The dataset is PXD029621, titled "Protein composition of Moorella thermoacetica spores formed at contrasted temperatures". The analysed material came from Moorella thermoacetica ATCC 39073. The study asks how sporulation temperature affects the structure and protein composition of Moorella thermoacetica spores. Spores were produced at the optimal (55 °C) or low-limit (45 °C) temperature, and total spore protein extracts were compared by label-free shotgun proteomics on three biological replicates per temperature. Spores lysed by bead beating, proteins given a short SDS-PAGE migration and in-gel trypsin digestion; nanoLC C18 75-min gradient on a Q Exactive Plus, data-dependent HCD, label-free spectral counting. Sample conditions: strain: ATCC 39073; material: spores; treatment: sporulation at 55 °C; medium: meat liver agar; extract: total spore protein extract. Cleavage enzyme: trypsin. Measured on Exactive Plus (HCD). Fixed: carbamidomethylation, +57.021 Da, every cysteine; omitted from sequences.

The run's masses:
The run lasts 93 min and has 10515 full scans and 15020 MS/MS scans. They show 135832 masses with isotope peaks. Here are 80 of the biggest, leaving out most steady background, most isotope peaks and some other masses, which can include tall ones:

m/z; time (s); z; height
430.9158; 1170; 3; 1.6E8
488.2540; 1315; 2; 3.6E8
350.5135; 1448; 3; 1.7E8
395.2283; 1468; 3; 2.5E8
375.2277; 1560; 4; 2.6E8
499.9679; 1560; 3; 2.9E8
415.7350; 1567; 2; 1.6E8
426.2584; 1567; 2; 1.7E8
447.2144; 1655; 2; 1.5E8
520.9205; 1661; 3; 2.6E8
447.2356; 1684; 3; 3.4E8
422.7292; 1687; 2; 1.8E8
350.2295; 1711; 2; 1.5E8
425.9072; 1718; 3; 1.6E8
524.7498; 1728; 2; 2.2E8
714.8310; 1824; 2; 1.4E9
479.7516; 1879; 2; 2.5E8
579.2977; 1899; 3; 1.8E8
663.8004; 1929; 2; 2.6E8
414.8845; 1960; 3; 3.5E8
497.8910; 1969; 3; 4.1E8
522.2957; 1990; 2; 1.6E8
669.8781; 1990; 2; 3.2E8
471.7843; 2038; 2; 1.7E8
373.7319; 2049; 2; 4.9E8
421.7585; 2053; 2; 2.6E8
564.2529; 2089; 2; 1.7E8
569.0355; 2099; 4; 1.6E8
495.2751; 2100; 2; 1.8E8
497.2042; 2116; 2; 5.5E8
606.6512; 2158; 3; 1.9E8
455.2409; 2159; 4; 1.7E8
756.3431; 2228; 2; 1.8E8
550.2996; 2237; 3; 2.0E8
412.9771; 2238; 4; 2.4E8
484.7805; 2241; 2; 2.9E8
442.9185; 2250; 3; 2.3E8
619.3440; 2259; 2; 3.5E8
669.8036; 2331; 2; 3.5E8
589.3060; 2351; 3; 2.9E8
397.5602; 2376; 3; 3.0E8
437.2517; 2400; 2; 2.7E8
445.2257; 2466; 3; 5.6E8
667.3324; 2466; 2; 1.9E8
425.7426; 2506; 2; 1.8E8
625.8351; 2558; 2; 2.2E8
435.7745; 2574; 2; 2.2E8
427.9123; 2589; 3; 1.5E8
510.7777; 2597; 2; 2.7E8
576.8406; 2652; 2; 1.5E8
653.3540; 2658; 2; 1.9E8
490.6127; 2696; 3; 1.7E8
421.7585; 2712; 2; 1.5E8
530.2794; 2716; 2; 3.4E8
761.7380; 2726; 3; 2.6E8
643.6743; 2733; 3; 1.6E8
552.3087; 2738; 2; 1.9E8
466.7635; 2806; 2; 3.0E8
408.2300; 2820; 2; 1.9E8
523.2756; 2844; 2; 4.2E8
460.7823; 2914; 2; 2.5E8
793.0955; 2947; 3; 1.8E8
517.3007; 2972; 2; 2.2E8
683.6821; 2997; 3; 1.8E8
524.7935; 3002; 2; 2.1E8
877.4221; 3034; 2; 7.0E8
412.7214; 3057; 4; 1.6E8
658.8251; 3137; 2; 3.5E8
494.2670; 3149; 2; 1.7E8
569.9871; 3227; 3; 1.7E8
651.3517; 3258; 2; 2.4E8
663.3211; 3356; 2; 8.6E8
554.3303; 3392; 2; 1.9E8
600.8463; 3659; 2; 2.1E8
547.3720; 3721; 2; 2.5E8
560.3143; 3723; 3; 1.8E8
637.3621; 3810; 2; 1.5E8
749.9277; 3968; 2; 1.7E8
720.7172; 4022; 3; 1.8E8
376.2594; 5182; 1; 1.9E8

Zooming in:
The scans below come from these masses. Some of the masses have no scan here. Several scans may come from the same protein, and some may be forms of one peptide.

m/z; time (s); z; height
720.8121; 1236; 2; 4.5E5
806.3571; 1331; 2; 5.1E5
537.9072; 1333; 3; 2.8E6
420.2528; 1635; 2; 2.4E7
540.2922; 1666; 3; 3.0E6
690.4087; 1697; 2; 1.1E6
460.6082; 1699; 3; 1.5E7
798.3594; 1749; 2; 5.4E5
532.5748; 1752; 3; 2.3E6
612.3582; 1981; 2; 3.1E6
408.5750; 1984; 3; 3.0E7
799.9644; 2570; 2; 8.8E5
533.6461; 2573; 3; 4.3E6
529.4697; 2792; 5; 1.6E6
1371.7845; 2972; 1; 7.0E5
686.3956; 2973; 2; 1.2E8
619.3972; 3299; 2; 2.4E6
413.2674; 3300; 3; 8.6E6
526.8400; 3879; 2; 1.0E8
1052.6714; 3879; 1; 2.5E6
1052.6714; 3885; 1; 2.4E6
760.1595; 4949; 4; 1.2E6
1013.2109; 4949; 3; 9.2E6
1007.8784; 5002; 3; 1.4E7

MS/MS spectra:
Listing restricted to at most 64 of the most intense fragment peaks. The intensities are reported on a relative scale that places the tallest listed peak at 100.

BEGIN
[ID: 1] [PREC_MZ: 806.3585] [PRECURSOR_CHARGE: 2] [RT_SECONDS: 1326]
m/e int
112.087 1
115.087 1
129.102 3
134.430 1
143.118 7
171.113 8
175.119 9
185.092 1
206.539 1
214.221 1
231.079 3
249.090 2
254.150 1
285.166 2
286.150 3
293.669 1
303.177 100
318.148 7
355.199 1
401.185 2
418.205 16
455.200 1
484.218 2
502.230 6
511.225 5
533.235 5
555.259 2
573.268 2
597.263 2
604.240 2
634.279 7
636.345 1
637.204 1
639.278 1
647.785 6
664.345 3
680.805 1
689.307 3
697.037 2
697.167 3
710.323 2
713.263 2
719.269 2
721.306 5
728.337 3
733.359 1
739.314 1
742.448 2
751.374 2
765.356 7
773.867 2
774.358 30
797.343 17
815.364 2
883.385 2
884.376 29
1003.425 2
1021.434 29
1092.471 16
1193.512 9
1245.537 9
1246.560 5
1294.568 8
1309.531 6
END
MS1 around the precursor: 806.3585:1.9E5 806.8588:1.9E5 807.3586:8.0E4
Shortlist:
1. GLM[Oxidation]TTAHSYTN[Deamidated]DQR	99%
Source protein: Glyceraldehyde-3-phosphate dehydrogenase (Moth_0262, Q2RLU2)
Peak labels: 303.18: y2+ | 774.36: parent-CH4SO++ | 1021.43: y8+ | 884.38: y7+ | 797.34: y6+ | 418.21: y3+ | 1092.47: y9+ | 1193.51: y10+ | 1245.54: b12-CH4SO+ | 175.12: y1+ | 171.11: b2+ | 1294.57: y11+ | 318.15: b3+ | 143.12: a2+ | 634.28: y5+ | 1309.53: b12+ | 647.79: y11++ | 502.23: b5-H2O+ | 511.23: y8++ | 533.24: y4+ | 721.31: y12++ | 728.34: b7+ | 689.31: y12-CH4SO++ | 664.35: b7-CH4SO+ | 231.08: int(M[Oxidation]T-H2O) | 286.15: y2-NH3+ | 751.37: b8-CH4SO+ | 401.19: b4-H2O+ | 285.17: y2-H2O+ | 249.09: int(M[Oxidation]T) | 597.26: y10++ | 573.27: b6-H2O+ | 1003.43: y8-H2O+ | 710.32: b7-H2O+ | 254.15: b3-CH4SO+ | 639.28: y11-NH3++ | 355.20: b4-CH4SO+ | 112.09: imm R-NH3

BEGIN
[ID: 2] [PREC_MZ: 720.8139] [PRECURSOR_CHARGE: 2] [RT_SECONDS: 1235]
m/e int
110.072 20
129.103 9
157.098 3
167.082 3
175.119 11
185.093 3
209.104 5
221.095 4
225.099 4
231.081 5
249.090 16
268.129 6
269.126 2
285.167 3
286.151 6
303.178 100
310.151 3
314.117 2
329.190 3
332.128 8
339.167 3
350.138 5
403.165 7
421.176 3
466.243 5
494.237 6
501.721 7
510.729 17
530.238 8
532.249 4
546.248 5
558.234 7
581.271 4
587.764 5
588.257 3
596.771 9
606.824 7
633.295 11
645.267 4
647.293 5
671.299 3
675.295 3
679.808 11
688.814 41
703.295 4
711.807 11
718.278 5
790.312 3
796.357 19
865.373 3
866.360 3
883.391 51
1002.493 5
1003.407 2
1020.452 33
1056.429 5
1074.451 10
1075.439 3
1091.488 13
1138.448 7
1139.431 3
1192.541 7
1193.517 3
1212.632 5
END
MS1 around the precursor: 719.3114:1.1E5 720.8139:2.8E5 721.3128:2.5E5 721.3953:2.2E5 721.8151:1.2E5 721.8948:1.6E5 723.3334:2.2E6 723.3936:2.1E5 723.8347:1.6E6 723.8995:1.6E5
Compared with scan 1, the neutral mass is about 171.09 Da lighter. Shared peaks include that scan's y1+ and y2+. Moved by the same mass: scan 1's b12+ to 1138.45 (b10+ here).
Shortlist:
1. M[Oxidation]TTAHSYTNDQR	99%
Source protein: Glyceraldehyde-3-phosphate dehydrogenase (Moth_0262, Q2RLU2)
Peak labels: 303.18: y2+ | 883.39: y7+ | 688.81: parent-CH4SO++ | 1020.45: y8+ | 110.07: imm H | 796.36: y6+ | 510.73: y8++ | 249.09: b2+ | 1091.49: y9+ | 711.81: parent-H2O++ | 175.12: y1+ | 633.30: y5+ | 1074.45: b10-CH4SO+ | 596.77: y10++ | 332.13: b3-H2O+ | 530.24: a5+ | 501.72: y8-H2O++ | 1138.45: b10+ | 1192.54: y10+ | 558.23: b5+ | 403.17: b4-H2O+ | 286.15: y2-NH3+ | 494.24: b5-CH4SO+ | 350.14: b3+ | 546.25: y9++ | 647.29: y11++ | 231.08: b2-H2O+ | 587.76: y10-H2O++ | 209.10: int(AH) | 221.10: a2+ | 225.10: int(HS) | 581.27: b6-CH4SO+ | 532.25: y4+ | 645.27: b6+ | 185.09: b2-CH4SO+ | 421.18: b4+ | 285.17: y2-H2O+ | 866.36: y7-NH3+ | 588.26: y10-NH3++ | 310.15: int(TAH) | 865.37: y7-H2O+

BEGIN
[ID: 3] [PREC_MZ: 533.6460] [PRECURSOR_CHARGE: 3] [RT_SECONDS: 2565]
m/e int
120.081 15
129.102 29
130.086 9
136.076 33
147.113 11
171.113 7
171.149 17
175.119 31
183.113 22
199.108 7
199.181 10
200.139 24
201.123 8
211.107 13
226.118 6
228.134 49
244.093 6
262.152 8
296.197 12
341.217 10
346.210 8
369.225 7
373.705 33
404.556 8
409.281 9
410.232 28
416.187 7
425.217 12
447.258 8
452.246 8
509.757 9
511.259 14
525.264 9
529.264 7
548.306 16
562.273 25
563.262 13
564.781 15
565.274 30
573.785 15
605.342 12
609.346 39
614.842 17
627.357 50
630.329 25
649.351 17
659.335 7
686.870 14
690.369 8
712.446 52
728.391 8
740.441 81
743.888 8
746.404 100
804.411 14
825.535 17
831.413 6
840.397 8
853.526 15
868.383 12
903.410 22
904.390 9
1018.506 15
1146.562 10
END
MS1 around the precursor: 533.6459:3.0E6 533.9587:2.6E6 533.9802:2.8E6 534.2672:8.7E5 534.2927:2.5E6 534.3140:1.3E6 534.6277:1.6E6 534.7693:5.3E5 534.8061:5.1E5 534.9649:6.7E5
Shortlist:
1. ARAGALSIIPTTTGAAK	99%
Source protein: Glyceraldehyde-3-phosphate dehydrogenase (Moth_0262, Q2RLU2)
Peak labels: 746.40: y8+ | 740.44: b8+ | 712.45: a8+ | 627.36: b7+ | 609.35: b7-H2O+ | 373.71: y8++ | 129.10: y1-H2O+ | 200.14: y2-H2O+ | 649.35: y7+ | 825.54: a9+ | 548.31: y6+ | 853.53: b9+ | 147.11: y1+ | 130.09: y1-NH3+ | 728.39: y8-H2O+ | 262.15: b6-NH3++ | 447.26: y5+ | 346.21: y4+ | 201.12: y2-NH3+ | 529.26: int(PTTTGA)
Probably mixed in: LNLLQDVNKHYSR [z=3] - 175.12: y1+ | 228.13: b2+ | 341.22: b3+ | 425.22: y3+ | 562.27: y4+ | 690.37: y5+ | 804.41: y6+ | 1018.51: y8+ | 1146.56: y9+

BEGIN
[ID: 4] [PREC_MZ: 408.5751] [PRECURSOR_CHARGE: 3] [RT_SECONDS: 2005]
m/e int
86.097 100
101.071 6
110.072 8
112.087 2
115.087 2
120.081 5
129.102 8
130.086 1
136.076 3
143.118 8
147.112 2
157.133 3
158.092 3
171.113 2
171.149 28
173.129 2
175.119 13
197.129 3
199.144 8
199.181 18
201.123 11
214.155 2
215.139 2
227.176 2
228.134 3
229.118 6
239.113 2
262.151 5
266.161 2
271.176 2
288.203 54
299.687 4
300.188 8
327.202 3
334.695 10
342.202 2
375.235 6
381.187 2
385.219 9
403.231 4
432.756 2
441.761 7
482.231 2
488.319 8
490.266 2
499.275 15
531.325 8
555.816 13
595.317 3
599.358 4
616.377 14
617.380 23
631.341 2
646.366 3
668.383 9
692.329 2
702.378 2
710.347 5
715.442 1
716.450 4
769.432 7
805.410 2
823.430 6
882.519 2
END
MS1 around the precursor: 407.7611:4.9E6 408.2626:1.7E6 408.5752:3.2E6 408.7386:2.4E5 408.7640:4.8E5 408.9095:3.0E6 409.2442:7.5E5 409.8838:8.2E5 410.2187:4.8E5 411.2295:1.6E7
Shortlist:
1. ILDLTHKDLR	99%
Source protein: Glyceraldehyde-3-phosphate dehydrogenase (Moth_0262, Q2RLU2)
Peak labels: 86.10: imm L/I | 288.20: y2+ | 199.18: a2+ | 499.28: y8++ | 555.82: y9++ | 175.12: y1+ | 201.12: int(LD-CO) | 334.70: y5++ | 668.38: y5+ | 385.22: y6++ | 110.07: imm H | 531.33: y4+ | 769.43: y6+ | 441.76: y7++ | 229.12: int(LD) | 403.23: y3+ | 197.13: int(LT-H2O) | 158.09: y1-NH3+ | 227.18: b2+ | 239.11: int(TH) | 381.19: int(HKD) | 432.76: y7-H2O++ | 490.27: y8-H2O++ | 882.52: y7+ | 266.16: int(HK) | 112.09: imm R-NH3 | 215.14: int(LT) | 271.18: y2-NH3+ | 342.20: b3+
Probably mixed in: VVQILSR [z=2] - 199.14: b2+ | 262.15: y2+ | 327.20: b3+ | 375.24: y3+ | 488.32: y4+ | 616.38: y5+ | 715.44: y6+

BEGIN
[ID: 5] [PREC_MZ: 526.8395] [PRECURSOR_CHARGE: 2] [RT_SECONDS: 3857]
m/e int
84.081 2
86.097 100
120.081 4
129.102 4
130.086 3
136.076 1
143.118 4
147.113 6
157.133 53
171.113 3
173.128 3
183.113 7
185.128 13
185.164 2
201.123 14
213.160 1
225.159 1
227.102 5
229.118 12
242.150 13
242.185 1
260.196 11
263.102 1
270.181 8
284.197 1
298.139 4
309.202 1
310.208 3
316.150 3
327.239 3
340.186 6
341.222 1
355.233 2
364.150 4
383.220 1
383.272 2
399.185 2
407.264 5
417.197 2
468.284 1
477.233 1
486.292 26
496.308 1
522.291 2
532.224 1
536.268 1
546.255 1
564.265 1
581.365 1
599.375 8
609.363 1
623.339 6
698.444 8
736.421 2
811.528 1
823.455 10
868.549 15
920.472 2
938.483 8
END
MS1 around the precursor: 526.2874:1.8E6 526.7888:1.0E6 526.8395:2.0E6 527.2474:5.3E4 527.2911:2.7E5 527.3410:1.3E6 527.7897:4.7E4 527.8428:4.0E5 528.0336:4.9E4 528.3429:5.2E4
Shortlist:
1. AIGLVLPELK	99%
Source protein: Glyceraldehyde-3-phosphate dehydrogenase (Moth_0262, Q2RLU2)
Peak labels: 86.10: imm L/I | 157.13: a2+ | 486.29: y4+ | 868.55: y8+ | 185.13: b2+ | 242.15: b3+ | 260.20: y2+ | 599.38: y5+ | 270.18: int(GLV) | 698.44: y6+ | 147.11: y1+ | 340.19: int(LPE) | 227.10: int(PE) | 129.10: y1-H2O+ | 143.12: int(IG-CO) | 327.24: a4+ | 171.11: int(IG) | 130.09: y1-NH3+ | 84.08: imm K-NH3 | 185.16: int(LV-CO) | 355.23: b4+ | 811.53: y7+ | 581.37: y5-H2O+ | 213.16: int(LV) | 284.20: int(IGL) | 242.19: y2-H2O+ | 468.28: y4-H2O+
Probably mixed in: IDSLTDFLK [z=2] - 229.12: b2+ | 316.15: b3+ | 407.26: y3+ | 522.29: y4+ | 623.34: y5+ | 736.42: y6+ | 823.46: y7+ | 938.48: y8+

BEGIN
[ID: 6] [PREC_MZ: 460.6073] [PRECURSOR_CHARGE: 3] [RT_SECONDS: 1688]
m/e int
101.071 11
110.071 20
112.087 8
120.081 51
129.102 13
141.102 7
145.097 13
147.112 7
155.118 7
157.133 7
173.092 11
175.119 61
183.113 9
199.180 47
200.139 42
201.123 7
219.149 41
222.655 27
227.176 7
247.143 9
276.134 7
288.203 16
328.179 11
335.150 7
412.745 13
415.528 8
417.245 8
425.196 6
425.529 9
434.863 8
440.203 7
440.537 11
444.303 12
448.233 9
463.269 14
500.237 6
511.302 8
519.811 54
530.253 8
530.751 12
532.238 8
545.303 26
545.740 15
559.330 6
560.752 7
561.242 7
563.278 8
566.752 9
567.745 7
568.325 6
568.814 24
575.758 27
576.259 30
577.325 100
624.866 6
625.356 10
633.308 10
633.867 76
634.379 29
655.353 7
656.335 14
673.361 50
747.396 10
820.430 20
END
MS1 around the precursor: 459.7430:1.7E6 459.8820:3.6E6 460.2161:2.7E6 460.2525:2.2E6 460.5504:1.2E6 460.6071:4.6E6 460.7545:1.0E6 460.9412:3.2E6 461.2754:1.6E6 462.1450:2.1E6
Relative to scan 4, the neutral mass is about 156.10 Da heavier. The peaks in common include that scan's b2+ and y1+. Shifted by that mass, divided by the ion's charge: that scan's y2+ to 444.30 (y3+ here), y3+ to 559.33 (y4+ here), y5++ to 412.75 (y6++ here), y6++ to 463.27 (y7++ here), y7++ to 519.81 (y8++ here).
Shortlist:
1. ILDLTHKDLRR	99%
Source protein: Glyceraldehyde-3-phosphate dehydrogenase (Moth_0262, Q2RLU2)
Peak labels: 577.33: y9++ | 633.87: y10++ | 175.12: y1+ | 519.81: y8++ | 199.18: a2+ | 222.66: y3++ | 568.81: y9-NH3++ | 110.07: imm H | 463.27: y7++ | 412.75: y6++ | 444.30: y3+ | 625.36: y10-NH3++ | 511.30: y8-NH3++ | 112.09: imm R-NH3 | 227.18: b2+ | 624.87: y10-H2O++ | 559.33: y4+ | 568.33: y9-H2O++

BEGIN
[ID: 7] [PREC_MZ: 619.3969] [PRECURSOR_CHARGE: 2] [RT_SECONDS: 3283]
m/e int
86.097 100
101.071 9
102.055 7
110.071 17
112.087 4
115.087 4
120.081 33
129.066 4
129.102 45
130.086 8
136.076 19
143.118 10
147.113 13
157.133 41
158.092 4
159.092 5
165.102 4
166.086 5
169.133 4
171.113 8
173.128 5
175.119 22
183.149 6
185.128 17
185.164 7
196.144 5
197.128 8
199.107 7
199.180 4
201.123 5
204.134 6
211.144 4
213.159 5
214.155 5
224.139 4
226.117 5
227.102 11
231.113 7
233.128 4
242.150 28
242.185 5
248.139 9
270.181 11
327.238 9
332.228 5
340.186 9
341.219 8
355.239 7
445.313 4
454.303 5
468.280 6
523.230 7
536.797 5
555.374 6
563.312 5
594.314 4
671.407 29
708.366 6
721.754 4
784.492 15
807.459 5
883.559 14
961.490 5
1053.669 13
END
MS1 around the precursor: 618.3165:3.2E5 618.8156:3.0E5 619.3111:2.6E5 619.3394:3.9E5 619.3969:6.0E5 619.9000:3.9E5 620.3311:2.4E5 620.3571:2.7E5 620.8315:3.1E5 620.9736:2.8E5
Against scan 5, the neutral mass is about 185.11 Da heavier. Recurring here: scan 5's b2+, b3+ and y1+. Moved by the same mass: that scan's y2+ to 445.31 (y4+ here), y4+ to 671.41 (y6+ here), y5+ to 784.49 (y7+ here), y6+ to 883.56 (y8+ here), y8+ to 1053.67 (y10+ here).
Shortlist:
1. AIGLVLPELKGK	99%
Source protein: Glyceraldehyde-3-phosphate dehydrogenase (Moth_0262, Q2RLU2)
Peak labels: 86.10: imm L/I | 129.10: y1-H2O+ | 157.13: a2+ | 671.41: y6+ | 242.15: b3+ | 185.13: b2+ | 784.49: y7+ | 883.56: y8+ | 147.11: y1+ | 1053.67: y10+ | 270.18: int(GLV) | 227.10: int(PE) | 143.12: int(IG-CO) | 340.19: int(LPE) | 171.11: int(IG) | 130.09: y1-NH3+ | 102.06: imm E | 199.11: int(PE-CO) | 185.16: int(LV-CO) | 204.13: y2+ | 468.28: int(PELK) | 183.15: int(LP-CO) | 332.23: y3+ | 213.16: int(LV) | 242.19: int(LK) | 454.30: b5+ | 214.16: a3+ | 445.31: y4+ | 224.14: b3-H2O+ | 211.14: int(LP)

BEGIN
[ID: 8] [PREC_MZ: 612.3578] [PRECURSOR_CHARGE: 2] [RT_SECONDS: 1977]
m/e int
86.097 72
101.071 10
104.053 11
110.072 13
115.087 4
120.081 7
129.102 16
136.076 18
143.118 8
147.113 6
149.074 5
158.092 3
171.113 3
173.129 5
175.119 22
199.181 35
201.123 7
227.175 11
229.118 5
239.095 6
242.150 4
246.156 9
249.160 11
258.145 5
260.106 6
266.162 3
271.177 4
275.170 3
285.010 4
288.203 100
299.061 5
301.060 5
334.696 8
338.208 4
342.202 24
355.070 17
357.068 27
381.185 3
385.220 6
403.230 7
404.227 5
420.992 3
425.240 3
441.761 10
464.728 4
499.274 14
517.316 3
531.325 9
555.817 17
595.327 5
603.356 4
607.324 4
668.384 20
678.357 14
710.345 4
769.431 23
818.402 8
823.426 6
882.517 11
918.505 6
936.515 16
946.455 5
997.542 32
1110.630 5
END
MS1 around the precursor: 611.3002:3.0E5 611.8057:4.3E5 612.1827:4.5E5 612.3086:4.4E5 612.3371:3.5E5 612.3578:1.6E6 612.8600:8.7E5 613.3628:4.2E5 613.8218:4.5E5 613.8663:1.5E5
The same neutral mass as scan 4, in a different charge state and at about the same time. The peaks in common include scan 4's y5+, y5++, y6+, y6++, y7+, y7++, y8++ and y9++.
Shortlist:
1. ILDLTHKDLR	99%
Source protein: Glyceraldehyde-3-phosphate dehydrogenase (Moth_0262, Q2RLU2)
Peak labels: 288.20: y2+ | 86.10: imm L/I | 199.18: a2+ | 997.54: y8+ | 342.20: b3+ | 769.43: y6+ | 175.12: y1+ | 668.38: y5+ | 555.82: y9++ | 936.52: b8+ | 499.27: y8++ | 110.07: imm H | 882.52: y7+ | 227.18: b2+ | 441.76: y7++ | 531.33: y4+ | 334.70: y5++ | 403.23: y3+ | 201.12: int(LD-CO) | 918.51: b8-H2O+ | 385.22: y6++ | 229.12: int(LD) | 1110.63: y9+ | 603.36: parent-H2O++ | 271.18: y2-NH3+ | 381.19: int(HKD) | 158.09: y1-NH3+ | 266.16: int(HK)

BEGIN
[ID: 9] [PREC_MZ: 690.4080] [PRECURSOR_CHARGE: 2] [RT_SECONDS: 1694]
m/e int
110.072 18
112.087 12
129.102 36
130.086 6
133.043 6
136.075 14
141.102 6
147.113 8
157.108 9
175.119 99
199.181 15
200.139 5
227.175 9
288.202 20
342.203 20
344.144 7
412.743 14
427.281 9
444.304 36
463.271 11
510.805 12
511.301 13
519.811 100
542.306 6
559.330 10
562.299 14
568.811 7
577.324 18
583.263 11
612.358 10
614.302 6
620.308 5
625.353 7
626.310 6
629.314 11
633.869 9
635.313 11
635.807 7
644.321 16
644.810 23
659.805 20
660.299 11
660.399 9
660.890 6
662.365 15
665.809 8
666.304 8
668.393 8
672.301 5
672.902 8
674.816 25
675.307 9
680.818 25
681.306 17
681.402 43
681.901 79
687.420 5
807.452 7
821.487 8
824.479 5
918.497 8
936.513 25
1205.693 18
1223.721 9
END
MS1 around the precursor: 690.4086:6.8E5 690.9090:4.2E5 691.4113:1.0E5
Same neutral mass as scan 6, in a different charge state and at about the same time. The peaks in common include scan 6's y1+, y3+, y4+, y6++, y7++, y8++, y9++ and y10++.
Shortlist:
1. ILDLTHKDLRR	99%
Source protein: Glyceraldehyde-3-phosphate dehydrogenase (Moth_0262, Q2RLU2)
Peak labels: 519.81: y8++ | 175.12: y1+ | 681.90: parent-NH3++ | 681.40: parent-H2O++ | 444.30: y3+ | 936.51: b8+ | 342.20: b3+ | 110.07: imm H | 1205.69: b10+ | 577.32: y9++ | 199.18: a2+ | 412.74: y6++ | 511.30: y8-NH3++ | 510.81: y8-H2O++ | 112.09: imm R-NH3 | 463.27: y7++ | 559.33: y4+ | 157.11: y1-H2O+ | 427.28: y3-NH3+ | 227.18: b2+ | 633.87: y10++ | 821.49: b7+ | 918.50: b8-H2O+ | 568.81: y9-NH3++ | 807.45: y6-NH3+ | 625.35: y10-NH3++ | 542.31: y4-NH3+ | 687.42: y5+ | 824.48: y6+

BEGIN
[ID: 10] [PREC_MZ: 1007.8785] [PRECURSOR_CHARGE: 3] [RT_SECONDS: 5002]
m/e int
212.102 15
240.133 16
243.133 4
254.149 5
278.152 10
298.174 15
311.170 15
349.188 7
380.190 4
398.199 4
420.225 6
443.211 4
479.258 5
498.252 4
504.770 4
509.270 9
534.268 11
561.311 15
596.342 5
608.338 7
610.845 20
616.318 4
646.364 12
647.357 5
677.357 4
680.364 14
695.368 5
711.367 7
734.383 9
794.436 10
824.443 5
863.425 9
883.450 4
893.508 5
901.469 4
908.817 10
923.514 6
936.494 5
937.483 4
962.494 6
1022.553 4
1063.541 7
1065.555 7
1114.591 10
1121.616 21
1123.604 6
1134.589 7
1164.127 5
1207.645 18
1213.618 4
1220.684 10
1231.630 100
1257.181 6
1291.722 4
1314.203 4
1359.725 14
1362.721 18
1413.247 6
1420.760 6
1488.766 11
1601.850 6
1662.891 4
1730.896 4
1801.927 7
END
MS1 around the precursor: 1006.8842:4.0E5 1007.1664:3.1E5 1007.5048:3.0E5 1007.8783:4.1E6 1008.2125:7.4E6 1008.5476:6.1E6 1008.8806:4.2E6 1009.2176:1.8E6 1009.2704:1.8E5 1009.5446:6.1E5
Shortlist:
1. VPTPNVSVVDLVAELEKPATVESINAAMK	95%
Source protein: Glyceraldehyde-3-phosphate dehydrogenase (Moth_0262, Q2RLU2)
Peak labels: 1231.63: y12+ | 1121.62: b11+ | 1362.72: y26++ | 1207.65: y23++ | 212.10: int(PN) | 298.17: b3+ | 311.17: int(PNV) | 680.36: y13++ | 1359.73: y13+ | 1488.77: y14+ | 534.27: y5+ | 278.15: y2+ | 794.44: b8+ | 1114.59: y21++ | 908.82: y26+++ | 1220.68: b12+ | 509.27: b5+ | 863.43: y8+ | 734.38: y7+ | 1063.54: y10+ | 1801.93: y17+ | 608.34: b6+ | 349.19: y3+ | 420.23: y4+ | 1257.18: y24++ | 1413.25: y27++ | 1420.76: b14+ | 962.49: y9+ | 1601.85: y15+ | 893.51: b9+ | 1164.13: y22++ | 647.36: y6+ | 695.37: b7+ | 596.34: int(PNVSVV) | 243.13: int(EL) | 616.32: y12++ | 1213.62: y12-H2O+ | 498.25: int(PATVE) | 901.47: y17++ | 1662.89: b16+ | 1730.90: y16+ | 1314.20: y25++ | 443.21: int(AELE) | 398.20: int(PNVS) | 1291.72: b13+ | 677.36: b7-H2O+

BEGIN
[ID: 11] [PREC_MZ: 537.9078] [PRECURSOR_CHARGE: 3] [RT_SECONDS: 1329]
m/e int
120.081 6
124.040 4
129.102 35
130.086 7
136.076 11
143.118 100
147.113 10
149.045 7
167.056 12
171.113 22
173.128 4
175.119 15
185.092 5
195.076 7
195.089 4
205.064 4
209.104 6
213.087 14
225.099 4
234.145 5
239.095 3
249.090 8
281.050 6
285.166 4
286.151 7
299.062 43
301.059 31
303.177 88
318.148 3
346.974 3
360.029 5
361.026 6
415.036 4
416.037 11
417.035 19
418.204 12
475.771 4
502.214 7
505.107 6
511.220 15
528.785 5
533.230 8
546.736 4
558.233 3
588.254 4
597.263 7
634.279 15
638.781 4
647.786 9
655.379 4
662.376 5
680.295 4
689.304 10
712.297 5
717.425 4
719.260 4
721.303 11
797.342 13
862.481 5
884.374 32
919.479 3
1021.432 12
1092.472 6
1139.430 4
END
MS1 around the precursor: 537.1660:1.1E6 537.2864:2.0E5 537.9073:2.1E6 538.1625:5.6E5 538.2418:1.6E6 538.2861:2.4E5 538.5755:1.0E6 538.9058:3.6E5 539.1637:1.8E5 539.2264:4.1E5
The same neutral mass as scan 1, in a different charge state and at about the same time. Recurring here: that scan's y6+, y7+, y8+, y8++, y9+, y10++, y11++ and y12++.
Shortlist:
1. GLM[Oxidation]TTAHSYTN[Deamidated]DQR	99%
Source protein: Glyceraldehyde-3-phosphate dehydrogenase (Moth_0262, Q2RLU2)
Peak labels: 143.12: a2+ | 303.18: y2+ | 884.37: y7+ | 171.11: b2+ | 175.12: y1+ | 511.22: y8++ | 634.28: y5+ | 797.34: y6+ | 418.20: y3+ | 1021.43: y8+ | 136.08: imm Y | 721.30: y12++ | 689.30: y12-CH4SO++ | 647.79: y11++ | 249.09: int(M[Oxidation]T) | 533.23: y4+ | 502.21: y8-H2O++ | 597.26: y10++ | 286.15: y2-NH3+ | 1092.47: y9+ | 209.10: int(AH) | 712.30: y12-H2O++ | 638.78: y11-H2O++ | 546.74: y9++ | 588.25: y10-H2O++ | 225.10: int(HS) | 285.17: y2-H2O+ | 318.15: b3+

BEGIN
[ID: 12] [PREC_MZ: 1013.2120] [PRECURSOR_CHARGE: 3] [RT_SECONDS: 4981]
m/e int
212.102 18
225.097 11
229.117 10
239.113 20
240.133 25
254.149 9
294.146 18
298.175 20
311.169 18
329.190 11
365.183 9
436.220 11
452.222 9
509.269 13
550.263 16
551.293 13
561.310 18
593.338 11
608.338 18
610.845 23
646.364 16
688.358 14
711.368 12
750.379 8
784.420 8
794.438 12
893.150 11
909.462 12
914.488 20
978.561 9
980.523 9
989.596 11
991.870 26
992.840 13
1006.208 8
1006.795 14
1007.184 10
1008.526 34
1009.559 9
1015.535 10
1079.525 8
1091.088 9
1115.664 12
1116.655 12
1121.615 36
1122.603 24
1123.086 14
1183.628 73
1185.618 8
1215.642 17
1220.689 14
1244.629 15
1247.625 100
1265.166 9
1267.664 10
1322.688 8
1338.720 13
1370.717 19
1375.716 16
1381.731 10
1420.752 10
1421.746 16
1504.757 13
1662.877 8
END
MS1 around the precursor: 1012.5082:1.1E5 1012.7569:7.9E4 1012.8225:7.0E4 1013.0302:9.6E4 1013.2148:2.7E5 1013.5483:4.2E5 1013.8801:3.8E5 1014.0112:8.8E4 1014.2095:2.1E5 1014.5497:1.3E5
Against scan 10, the neutral mass is about 16.00 Da heavier. Shared peaks include that scan's b3+, b5+, b6+, b8+, b11+, b12+, b14+ and b16+. Moved by the same mass: that scan's y2+ to 294.15, y3+ to 365.18, y4+ to 436.22, y5+ to 550.26, y7+ to 750.38.
Shortlist:
1. VPTPNVSVVDLVAELEKPATVESINAAM[Oxidation]K	95%
Source protein: Glyceraldehyde-3-phosphate dehydrogenase (Moth_0262, Q2RLU2)
Peak labels: 1247.63: y12+ | 1183.63: y12-CH4SO+ | 1121.62: b11+ | 1008.53: b10+ | 991.87: parent-CH4SO+++ | 1122.60: y21++ | 914.49: y9-CH4SO+ | 298.18: b3+ | 1370.72: y26++ | 212.10: int(PN) | 294.15: y2+ | 311.17: int(PNV) | 608.34: b6+ | 1215.64: y23++ | 550.26: y5+ | 1421.75: b14+ iso1 | 1375.72: y13+ | 688.36: y13++ | 1220.69: b12+ | 1338.72: y26-CH4SO++ | 509.27: b5+ | 1504.76: y14+ | 909.46: y17++ | 794.44: b8+ | 436.22: y4+ | 1007.18: parent-H2O+++ | 1015.54: y19++ | 1420.75: b14+ | 229.12: int(DL) | 365.18: y3+ | 1265.17: y24++ | 1662.88: b16+ | 1079.53: y10+ | 750.38: y7+

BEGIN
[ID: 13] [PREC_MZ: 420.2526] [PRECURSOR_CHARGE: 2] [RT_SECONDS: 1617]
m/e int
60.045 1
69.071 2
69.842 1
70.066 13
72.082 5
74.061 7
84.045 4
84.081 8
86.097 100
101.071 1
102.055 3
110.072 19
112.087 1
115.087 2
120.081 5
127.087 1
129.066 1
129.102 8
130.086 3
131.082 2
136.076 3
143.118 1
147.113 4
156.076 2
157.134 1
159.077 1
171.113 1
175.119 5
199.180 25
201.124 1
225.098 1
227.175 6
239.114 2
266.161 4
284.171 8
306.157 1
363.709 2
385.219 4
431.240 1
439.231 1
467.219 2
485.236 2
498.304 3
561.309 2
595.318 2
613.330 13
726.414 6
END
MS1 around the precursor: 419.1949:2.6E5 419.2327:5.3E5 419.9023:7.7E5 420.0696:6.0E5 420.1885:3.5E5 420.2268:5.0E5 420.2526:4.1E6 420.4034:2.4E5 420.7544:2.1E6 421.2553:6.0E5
Compared with scan 8, this peptide measures about 384.21 Da lighter. The peaks in common include that scan's b2+. Moved by the same mass: scan 8's y4+ to 147.11 (y1+ here), y5+ to 284.17 (y2+ here), y6+ to 385.22 (y3+ here), y7+ to 498.30 (y4+ here), y8+ to 613.33 (y5+ here).
Shortlist:
1. ILDLTHK	99%
Source protein: Glyceraldehyde-3-phosphate dehydrogenase (Moth_0262, Q2RLU2)
Peak labels: 86.10: imm L/I | 199.18: a2+ | 110.07: imm H | 613.33: y5+ | 84.08: imm K-NH3 | 284.17: y2+ | 129.10: y1-H2O+ | 74.06: imm T | 726.41: y6+ | 227.18: b2+ | 147.11: y1+ | 385.22: y3+ | 266.16: y2-H2O+ | 498.30: y4+ | 130.09: y1-NH3+ | 239.11: int(TH) | 595.32: y5-H2O+ | 363.71: y6++

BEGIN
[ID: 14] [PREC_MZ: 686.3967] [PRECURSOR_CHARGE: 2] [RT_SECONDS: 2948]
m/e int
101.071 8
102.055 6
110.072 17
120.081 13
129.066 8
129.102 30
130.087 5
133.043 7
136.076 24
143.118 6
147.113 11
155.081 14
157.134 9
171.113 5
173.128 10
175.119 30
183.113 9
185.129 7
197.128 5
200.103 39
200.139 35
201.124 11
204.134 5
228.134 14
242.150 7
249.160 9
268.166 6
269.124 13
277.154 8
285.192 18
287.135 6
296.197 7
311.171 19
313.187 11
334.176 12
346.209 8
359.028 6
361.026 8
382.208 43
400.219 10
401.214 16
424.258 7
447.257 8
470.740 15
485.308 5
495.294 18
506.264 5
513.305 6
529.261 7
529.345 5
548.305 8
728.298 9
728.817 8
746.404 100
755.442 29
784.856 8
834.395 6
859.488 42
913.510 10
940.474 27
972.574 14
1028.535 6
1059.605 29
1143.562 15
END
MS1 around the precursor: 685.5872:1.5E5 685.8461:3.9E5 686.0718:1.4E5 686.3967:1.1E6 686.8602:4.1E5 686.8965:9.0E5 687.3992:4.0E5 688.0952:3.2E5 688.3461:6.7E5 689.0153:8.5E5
Relative to scan 3, the neutral mass is about 227.14 Da lighter. Shared peaks include scan 3's y1+, y4+, y5+, y6+ and y8+. Moved by the same mass: scan 3's b7+ to 400.22 (b5+ here), b8+ to 513.31 (b6+ here).
Shortlist:
1. AGALSIIPTTTGAAK	99%
Source protein: Glyceraldehyde-3-phosphate dehydrogenase (Moth_0262, Q2RLU2)
Peak labels: 746.40: y8+ | 382.21: b5-H2O+ | 859.49: y9+ | 200.10: b3+ | 200.14: y2-H2O+ | 129.10: y1-H2O+ | 1059.61: y11+ | 495.29: b6-H2O+ | 285.19: a4+ | 972.57: y10+ | 147.11: y1+ | 201.12: y2-NH3+ | 313.19: b4+ | 400.22: b5+ | 157.13: int(AL-CO) | 129.07: b2+ | 101.07: a2+ | 346.21: y4+ | 548.31: y6+ | 447.26: y5+ | 185.13: int(AL) | 242.15: int(GAL) | 529.26: int(PTTTGA) | 513.31: b6+ | 130.09: y1-NH3+ | 485.31: a6+

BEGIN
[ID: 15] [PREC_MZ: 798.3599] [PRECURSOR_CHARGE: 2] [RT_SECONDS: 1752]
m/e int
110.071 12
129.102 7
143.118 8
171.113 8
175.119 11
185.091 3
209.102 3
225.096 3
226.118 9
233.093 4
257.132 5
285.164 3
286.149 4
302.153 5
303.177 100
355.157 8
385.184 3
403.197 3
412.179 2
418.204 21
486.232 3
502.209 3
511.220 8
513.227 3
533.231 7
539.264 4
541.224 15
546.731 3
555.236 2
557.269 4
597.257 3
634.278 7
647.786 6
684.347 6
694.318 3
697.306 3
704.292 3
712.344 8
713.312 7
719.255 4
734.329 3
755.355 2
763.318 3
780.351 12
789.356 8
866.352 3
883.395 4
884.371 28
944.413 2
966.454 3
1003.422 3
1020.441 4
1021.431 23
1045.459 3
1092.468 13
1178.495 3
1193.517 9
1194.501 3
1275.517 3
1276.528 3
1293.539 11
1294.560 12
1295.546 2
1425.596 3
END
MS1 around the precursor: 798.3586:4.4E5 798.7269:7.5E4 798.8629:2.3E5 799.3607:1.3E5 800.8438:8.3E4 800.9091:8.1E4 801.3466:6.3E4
Relative to scan 11, the neutral mass is about 16.00 Da lighter. Shared peaks include scan 11's y4+, y5+, y7+, y8+, y8++, y9+, y10++ and y11++. Shifted by that mass, divided by the ion's charge: scan 11's b3+ to 302.15, y12++ to 713.31.
Shortlist:
1. GLMTTAHSYTN[Deamidated]DQR	99%
Source protein: Glyceraldehyde-3-phosphate dehydrogenase (Moth_0262, Q2RLU2)
Peak labels: 303.18: y2+ | 884.37: y7+ | 1021.43: y8+ | 418.20: y3+ | 1092.47: y9+ | 110.07: imm H | 1294.56: y11+ | 175.12: y1+ | 1293.54: b12+ | 1193.52: y10+ | 712.34: b7+ | 143.12: a2+ | 511.22: y8++ | 789.36: parent-H2O++ | 171.11: b2+ | 533.23: y4+ | 634.28: y5+ | 713.31: y12++ | 684.35: a7+ | 647.79: y11++ | 302.15: b3+ | 286.15: y2-NH3+ | 557.27: b6-H2O+ | 233.09: int(MT) | 403.20: b4+ | 502.21: y8-H2O++ | 597.26: y10++ | 209.10: int(AH) | 1003.42: y8-H2O+ | 1425.60: y12+ | 225.10: int(HS)

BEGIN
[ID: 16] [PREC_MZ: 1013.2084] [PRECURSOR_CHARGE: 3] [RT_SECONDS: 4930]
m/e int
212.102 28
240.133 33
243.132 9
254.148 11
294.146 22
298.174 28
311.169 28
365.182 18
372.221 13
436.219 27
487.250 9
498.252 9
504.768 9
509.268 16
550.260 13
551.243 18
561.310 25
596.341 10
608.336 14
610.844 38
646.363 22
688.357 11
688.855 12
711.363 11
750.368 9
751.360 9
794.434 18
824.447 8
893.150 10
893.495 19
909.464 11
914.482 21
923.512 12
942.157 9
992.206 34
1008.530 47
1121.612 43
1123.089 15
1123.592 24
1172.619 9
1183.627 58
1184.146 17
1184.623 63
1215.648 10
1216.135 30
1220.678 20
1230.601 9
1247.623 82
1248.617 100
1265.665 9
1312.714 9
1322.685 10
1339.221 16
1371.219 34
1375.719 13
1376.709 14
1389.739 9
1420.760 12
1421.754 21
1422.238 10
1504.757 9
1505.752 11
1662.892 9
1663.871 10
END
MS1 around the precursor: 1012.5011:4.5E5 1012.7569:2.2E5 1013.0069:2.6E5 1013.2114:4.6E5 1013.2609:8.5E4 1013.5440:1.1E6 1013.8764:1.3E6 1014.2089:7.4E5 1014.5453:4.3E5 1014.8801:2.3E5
Same precursor as scan 12. The peaks in common include scan 12's y4+, y5+, y7+, y12+, y13+, y13++, y14+ and y17++.
Shortlist:
1. VPTPNVSVVDLVAELEKPATVESINAAM[Oxidation]K	70%
2. PVTPNVSVVDLVAELEKPATVESINAAM[Oxidation]K	30%
Source protein: Glyceraldehyde-3-phosphate dehydrogenase (Moth_0262, Q2RLU2), if the peptide is right
Peak labels (first sequence): 1248.62: y12+ iso1 | 1247.62: y12+ | 1184.62: y12-CH4SO+ iso1 | 1183.63: y12-CH4SO+ | 1008.53: b10+ | 1121.61: b11+ | 298.17: b3+ | 311.17: int(PNV) | 436.22: y4+ | 294.15: y2+ | 914.48: y9-CH4SO+ | 1220.68: b12+ | 893.50: b9+ | 794.43: b8+ | 365.18: y3+ | 509.27: b5+ | 608.34: b6+ | 550.26: y5+ | 372.22: y4-CH4SO+ | 1375.72: y13+ | 688.86: y13++ iso1 | 1420.76: b14+ | 909.46: y17++ | 1505.75: y14+ iso1 | 688.36: y13++ | 1662.89: b16+ | 750.37: y7+ | 498.25: int(PATVE) | 1504.76: y14+ | 1230.60: y12-NH3+

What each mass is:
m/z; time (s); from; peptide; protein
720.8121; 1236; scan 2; M[Oxidation]TTAHSYTNDQR; Glyceraldehyde-3-phosphate dehydrogenase (Q2RLU2)
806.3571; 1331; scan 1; GLM[Oxidation]TTAHSYTN[Deamidated]DQR; Glyceraldehyde-3-phosphate dehydrogenase (Q2RLU2)
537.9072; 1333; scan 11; GLM[Oxidation]TTAHSYTN[Deamidated]DQR; Glyceraldehyde-3-phosphate dehydrogenase (Q2RLU2)
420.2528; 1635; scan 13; ILDLTHK; Glyceraldehyde-3-phosphate dehydrogenase (Q2RLU2)
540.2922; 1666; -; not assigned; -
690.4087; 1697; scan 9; ILDLTHKDLRR; Glyceraldehyde-3-phosphate dehydrogenase (Q2RLU2)
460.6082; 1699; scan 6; ILDLTHKDLRR; Glyceraldehyde-3-phosphate dehydrogenase (Q2RLU2)
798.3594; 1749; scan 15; GLMTTAHSYTN[Deamidated]DQR; Glyceraldehyde-3-phosphate dehydrogenase (Q2RLU2)
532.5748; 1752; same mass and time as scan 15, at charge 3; GLMTTAHSYTN[Deamidated]DQR; Glyceraldehyde-3-phosphate dehydrogenase (Q2RLU2)
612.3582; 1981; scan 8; ILDLTHKDLR; Glyceraldehyde-3-phosphate dehydrogenase (Q2RLU2)
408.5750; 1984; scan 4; ILDLTHKDLR; Glyceraldehyde-3-phosphate dehydrogenase (Q2RLU2)
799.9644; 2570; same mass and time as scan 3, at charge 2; ARAGALSIIPTTTGAAK; Glyceraldehyde-3-phosphate dehydrogenase (Q2RLU2)
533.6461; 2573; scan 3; ARAGALSIIPTTTGAAK; Glyceraldehyde-3-phosphate dehydrogenase (Q2RLU2)
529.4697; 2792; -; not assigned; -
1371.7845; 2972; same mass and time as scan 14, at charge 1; AGALSIIPTTTGAAK; Glyceraldehyde-3-phosphate dehydrogenase (Q2RLU2)
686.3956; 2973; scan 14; AGALSIIPTTTGAAK; Glyceraldehyde-3-phosphate dehydrogenase (Q2RLU2)
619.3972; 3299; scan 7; AIGLVLPELKGK; Glyceraldehyde-3-phosphate dehydrogenase (Q2RLU2)
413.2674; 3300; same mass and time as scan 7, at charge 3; AIGLVLPELKGK; Glyceraldehyde-3-phosphate dehydrogenase (Q2RLU2)
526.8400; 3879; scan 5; AIGLVLPELK; Glyceraldehyde-3-phosphate dehydrogenase (Q2RLU2)
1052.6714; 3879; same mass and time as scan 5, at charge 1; AIGLVLPELK; Glyceraldehyde-3-phosphate dehydrogenase (Q2RLU2)
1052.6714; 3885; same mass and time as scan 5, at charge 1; AIGLVLPELK; Glyceraldehyde-3-phosphate dehydrogenase (Q2RLU2)
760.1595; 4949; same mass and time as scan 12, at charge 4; VPTPNVSVVDLVAELEKPATVESINAAM[Oxidation]K; Glyceraldehyde-3-phosphate dehydrogenase (Q2RLU2)
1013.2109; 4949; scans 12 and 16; VPTPNVSVVDLVAELEKPATVESINAAM[Oxidation]K; Glyceraldehyde-3-phosphate dehydrogenase (Q2RLU2)
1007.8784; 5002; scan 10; VPTPNVSVVDLVAELEKPATVESINAAMK; Glyceraldehyde-3-phosphate dehydrogenase (Q2RLU2)

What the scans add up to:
- Scans 1, 2, 3, 4, 5, 6, 7, 8, 9, 10, 11, 12, 13, 14 and 15: 10 peptides of Glyceraldehyde-3-phosphate dehydrogenase (Moth_0262, Q2RLU2). These scans cover residues 173-226 and 234-262 of its 335 residues. Scan 16 may belong here too.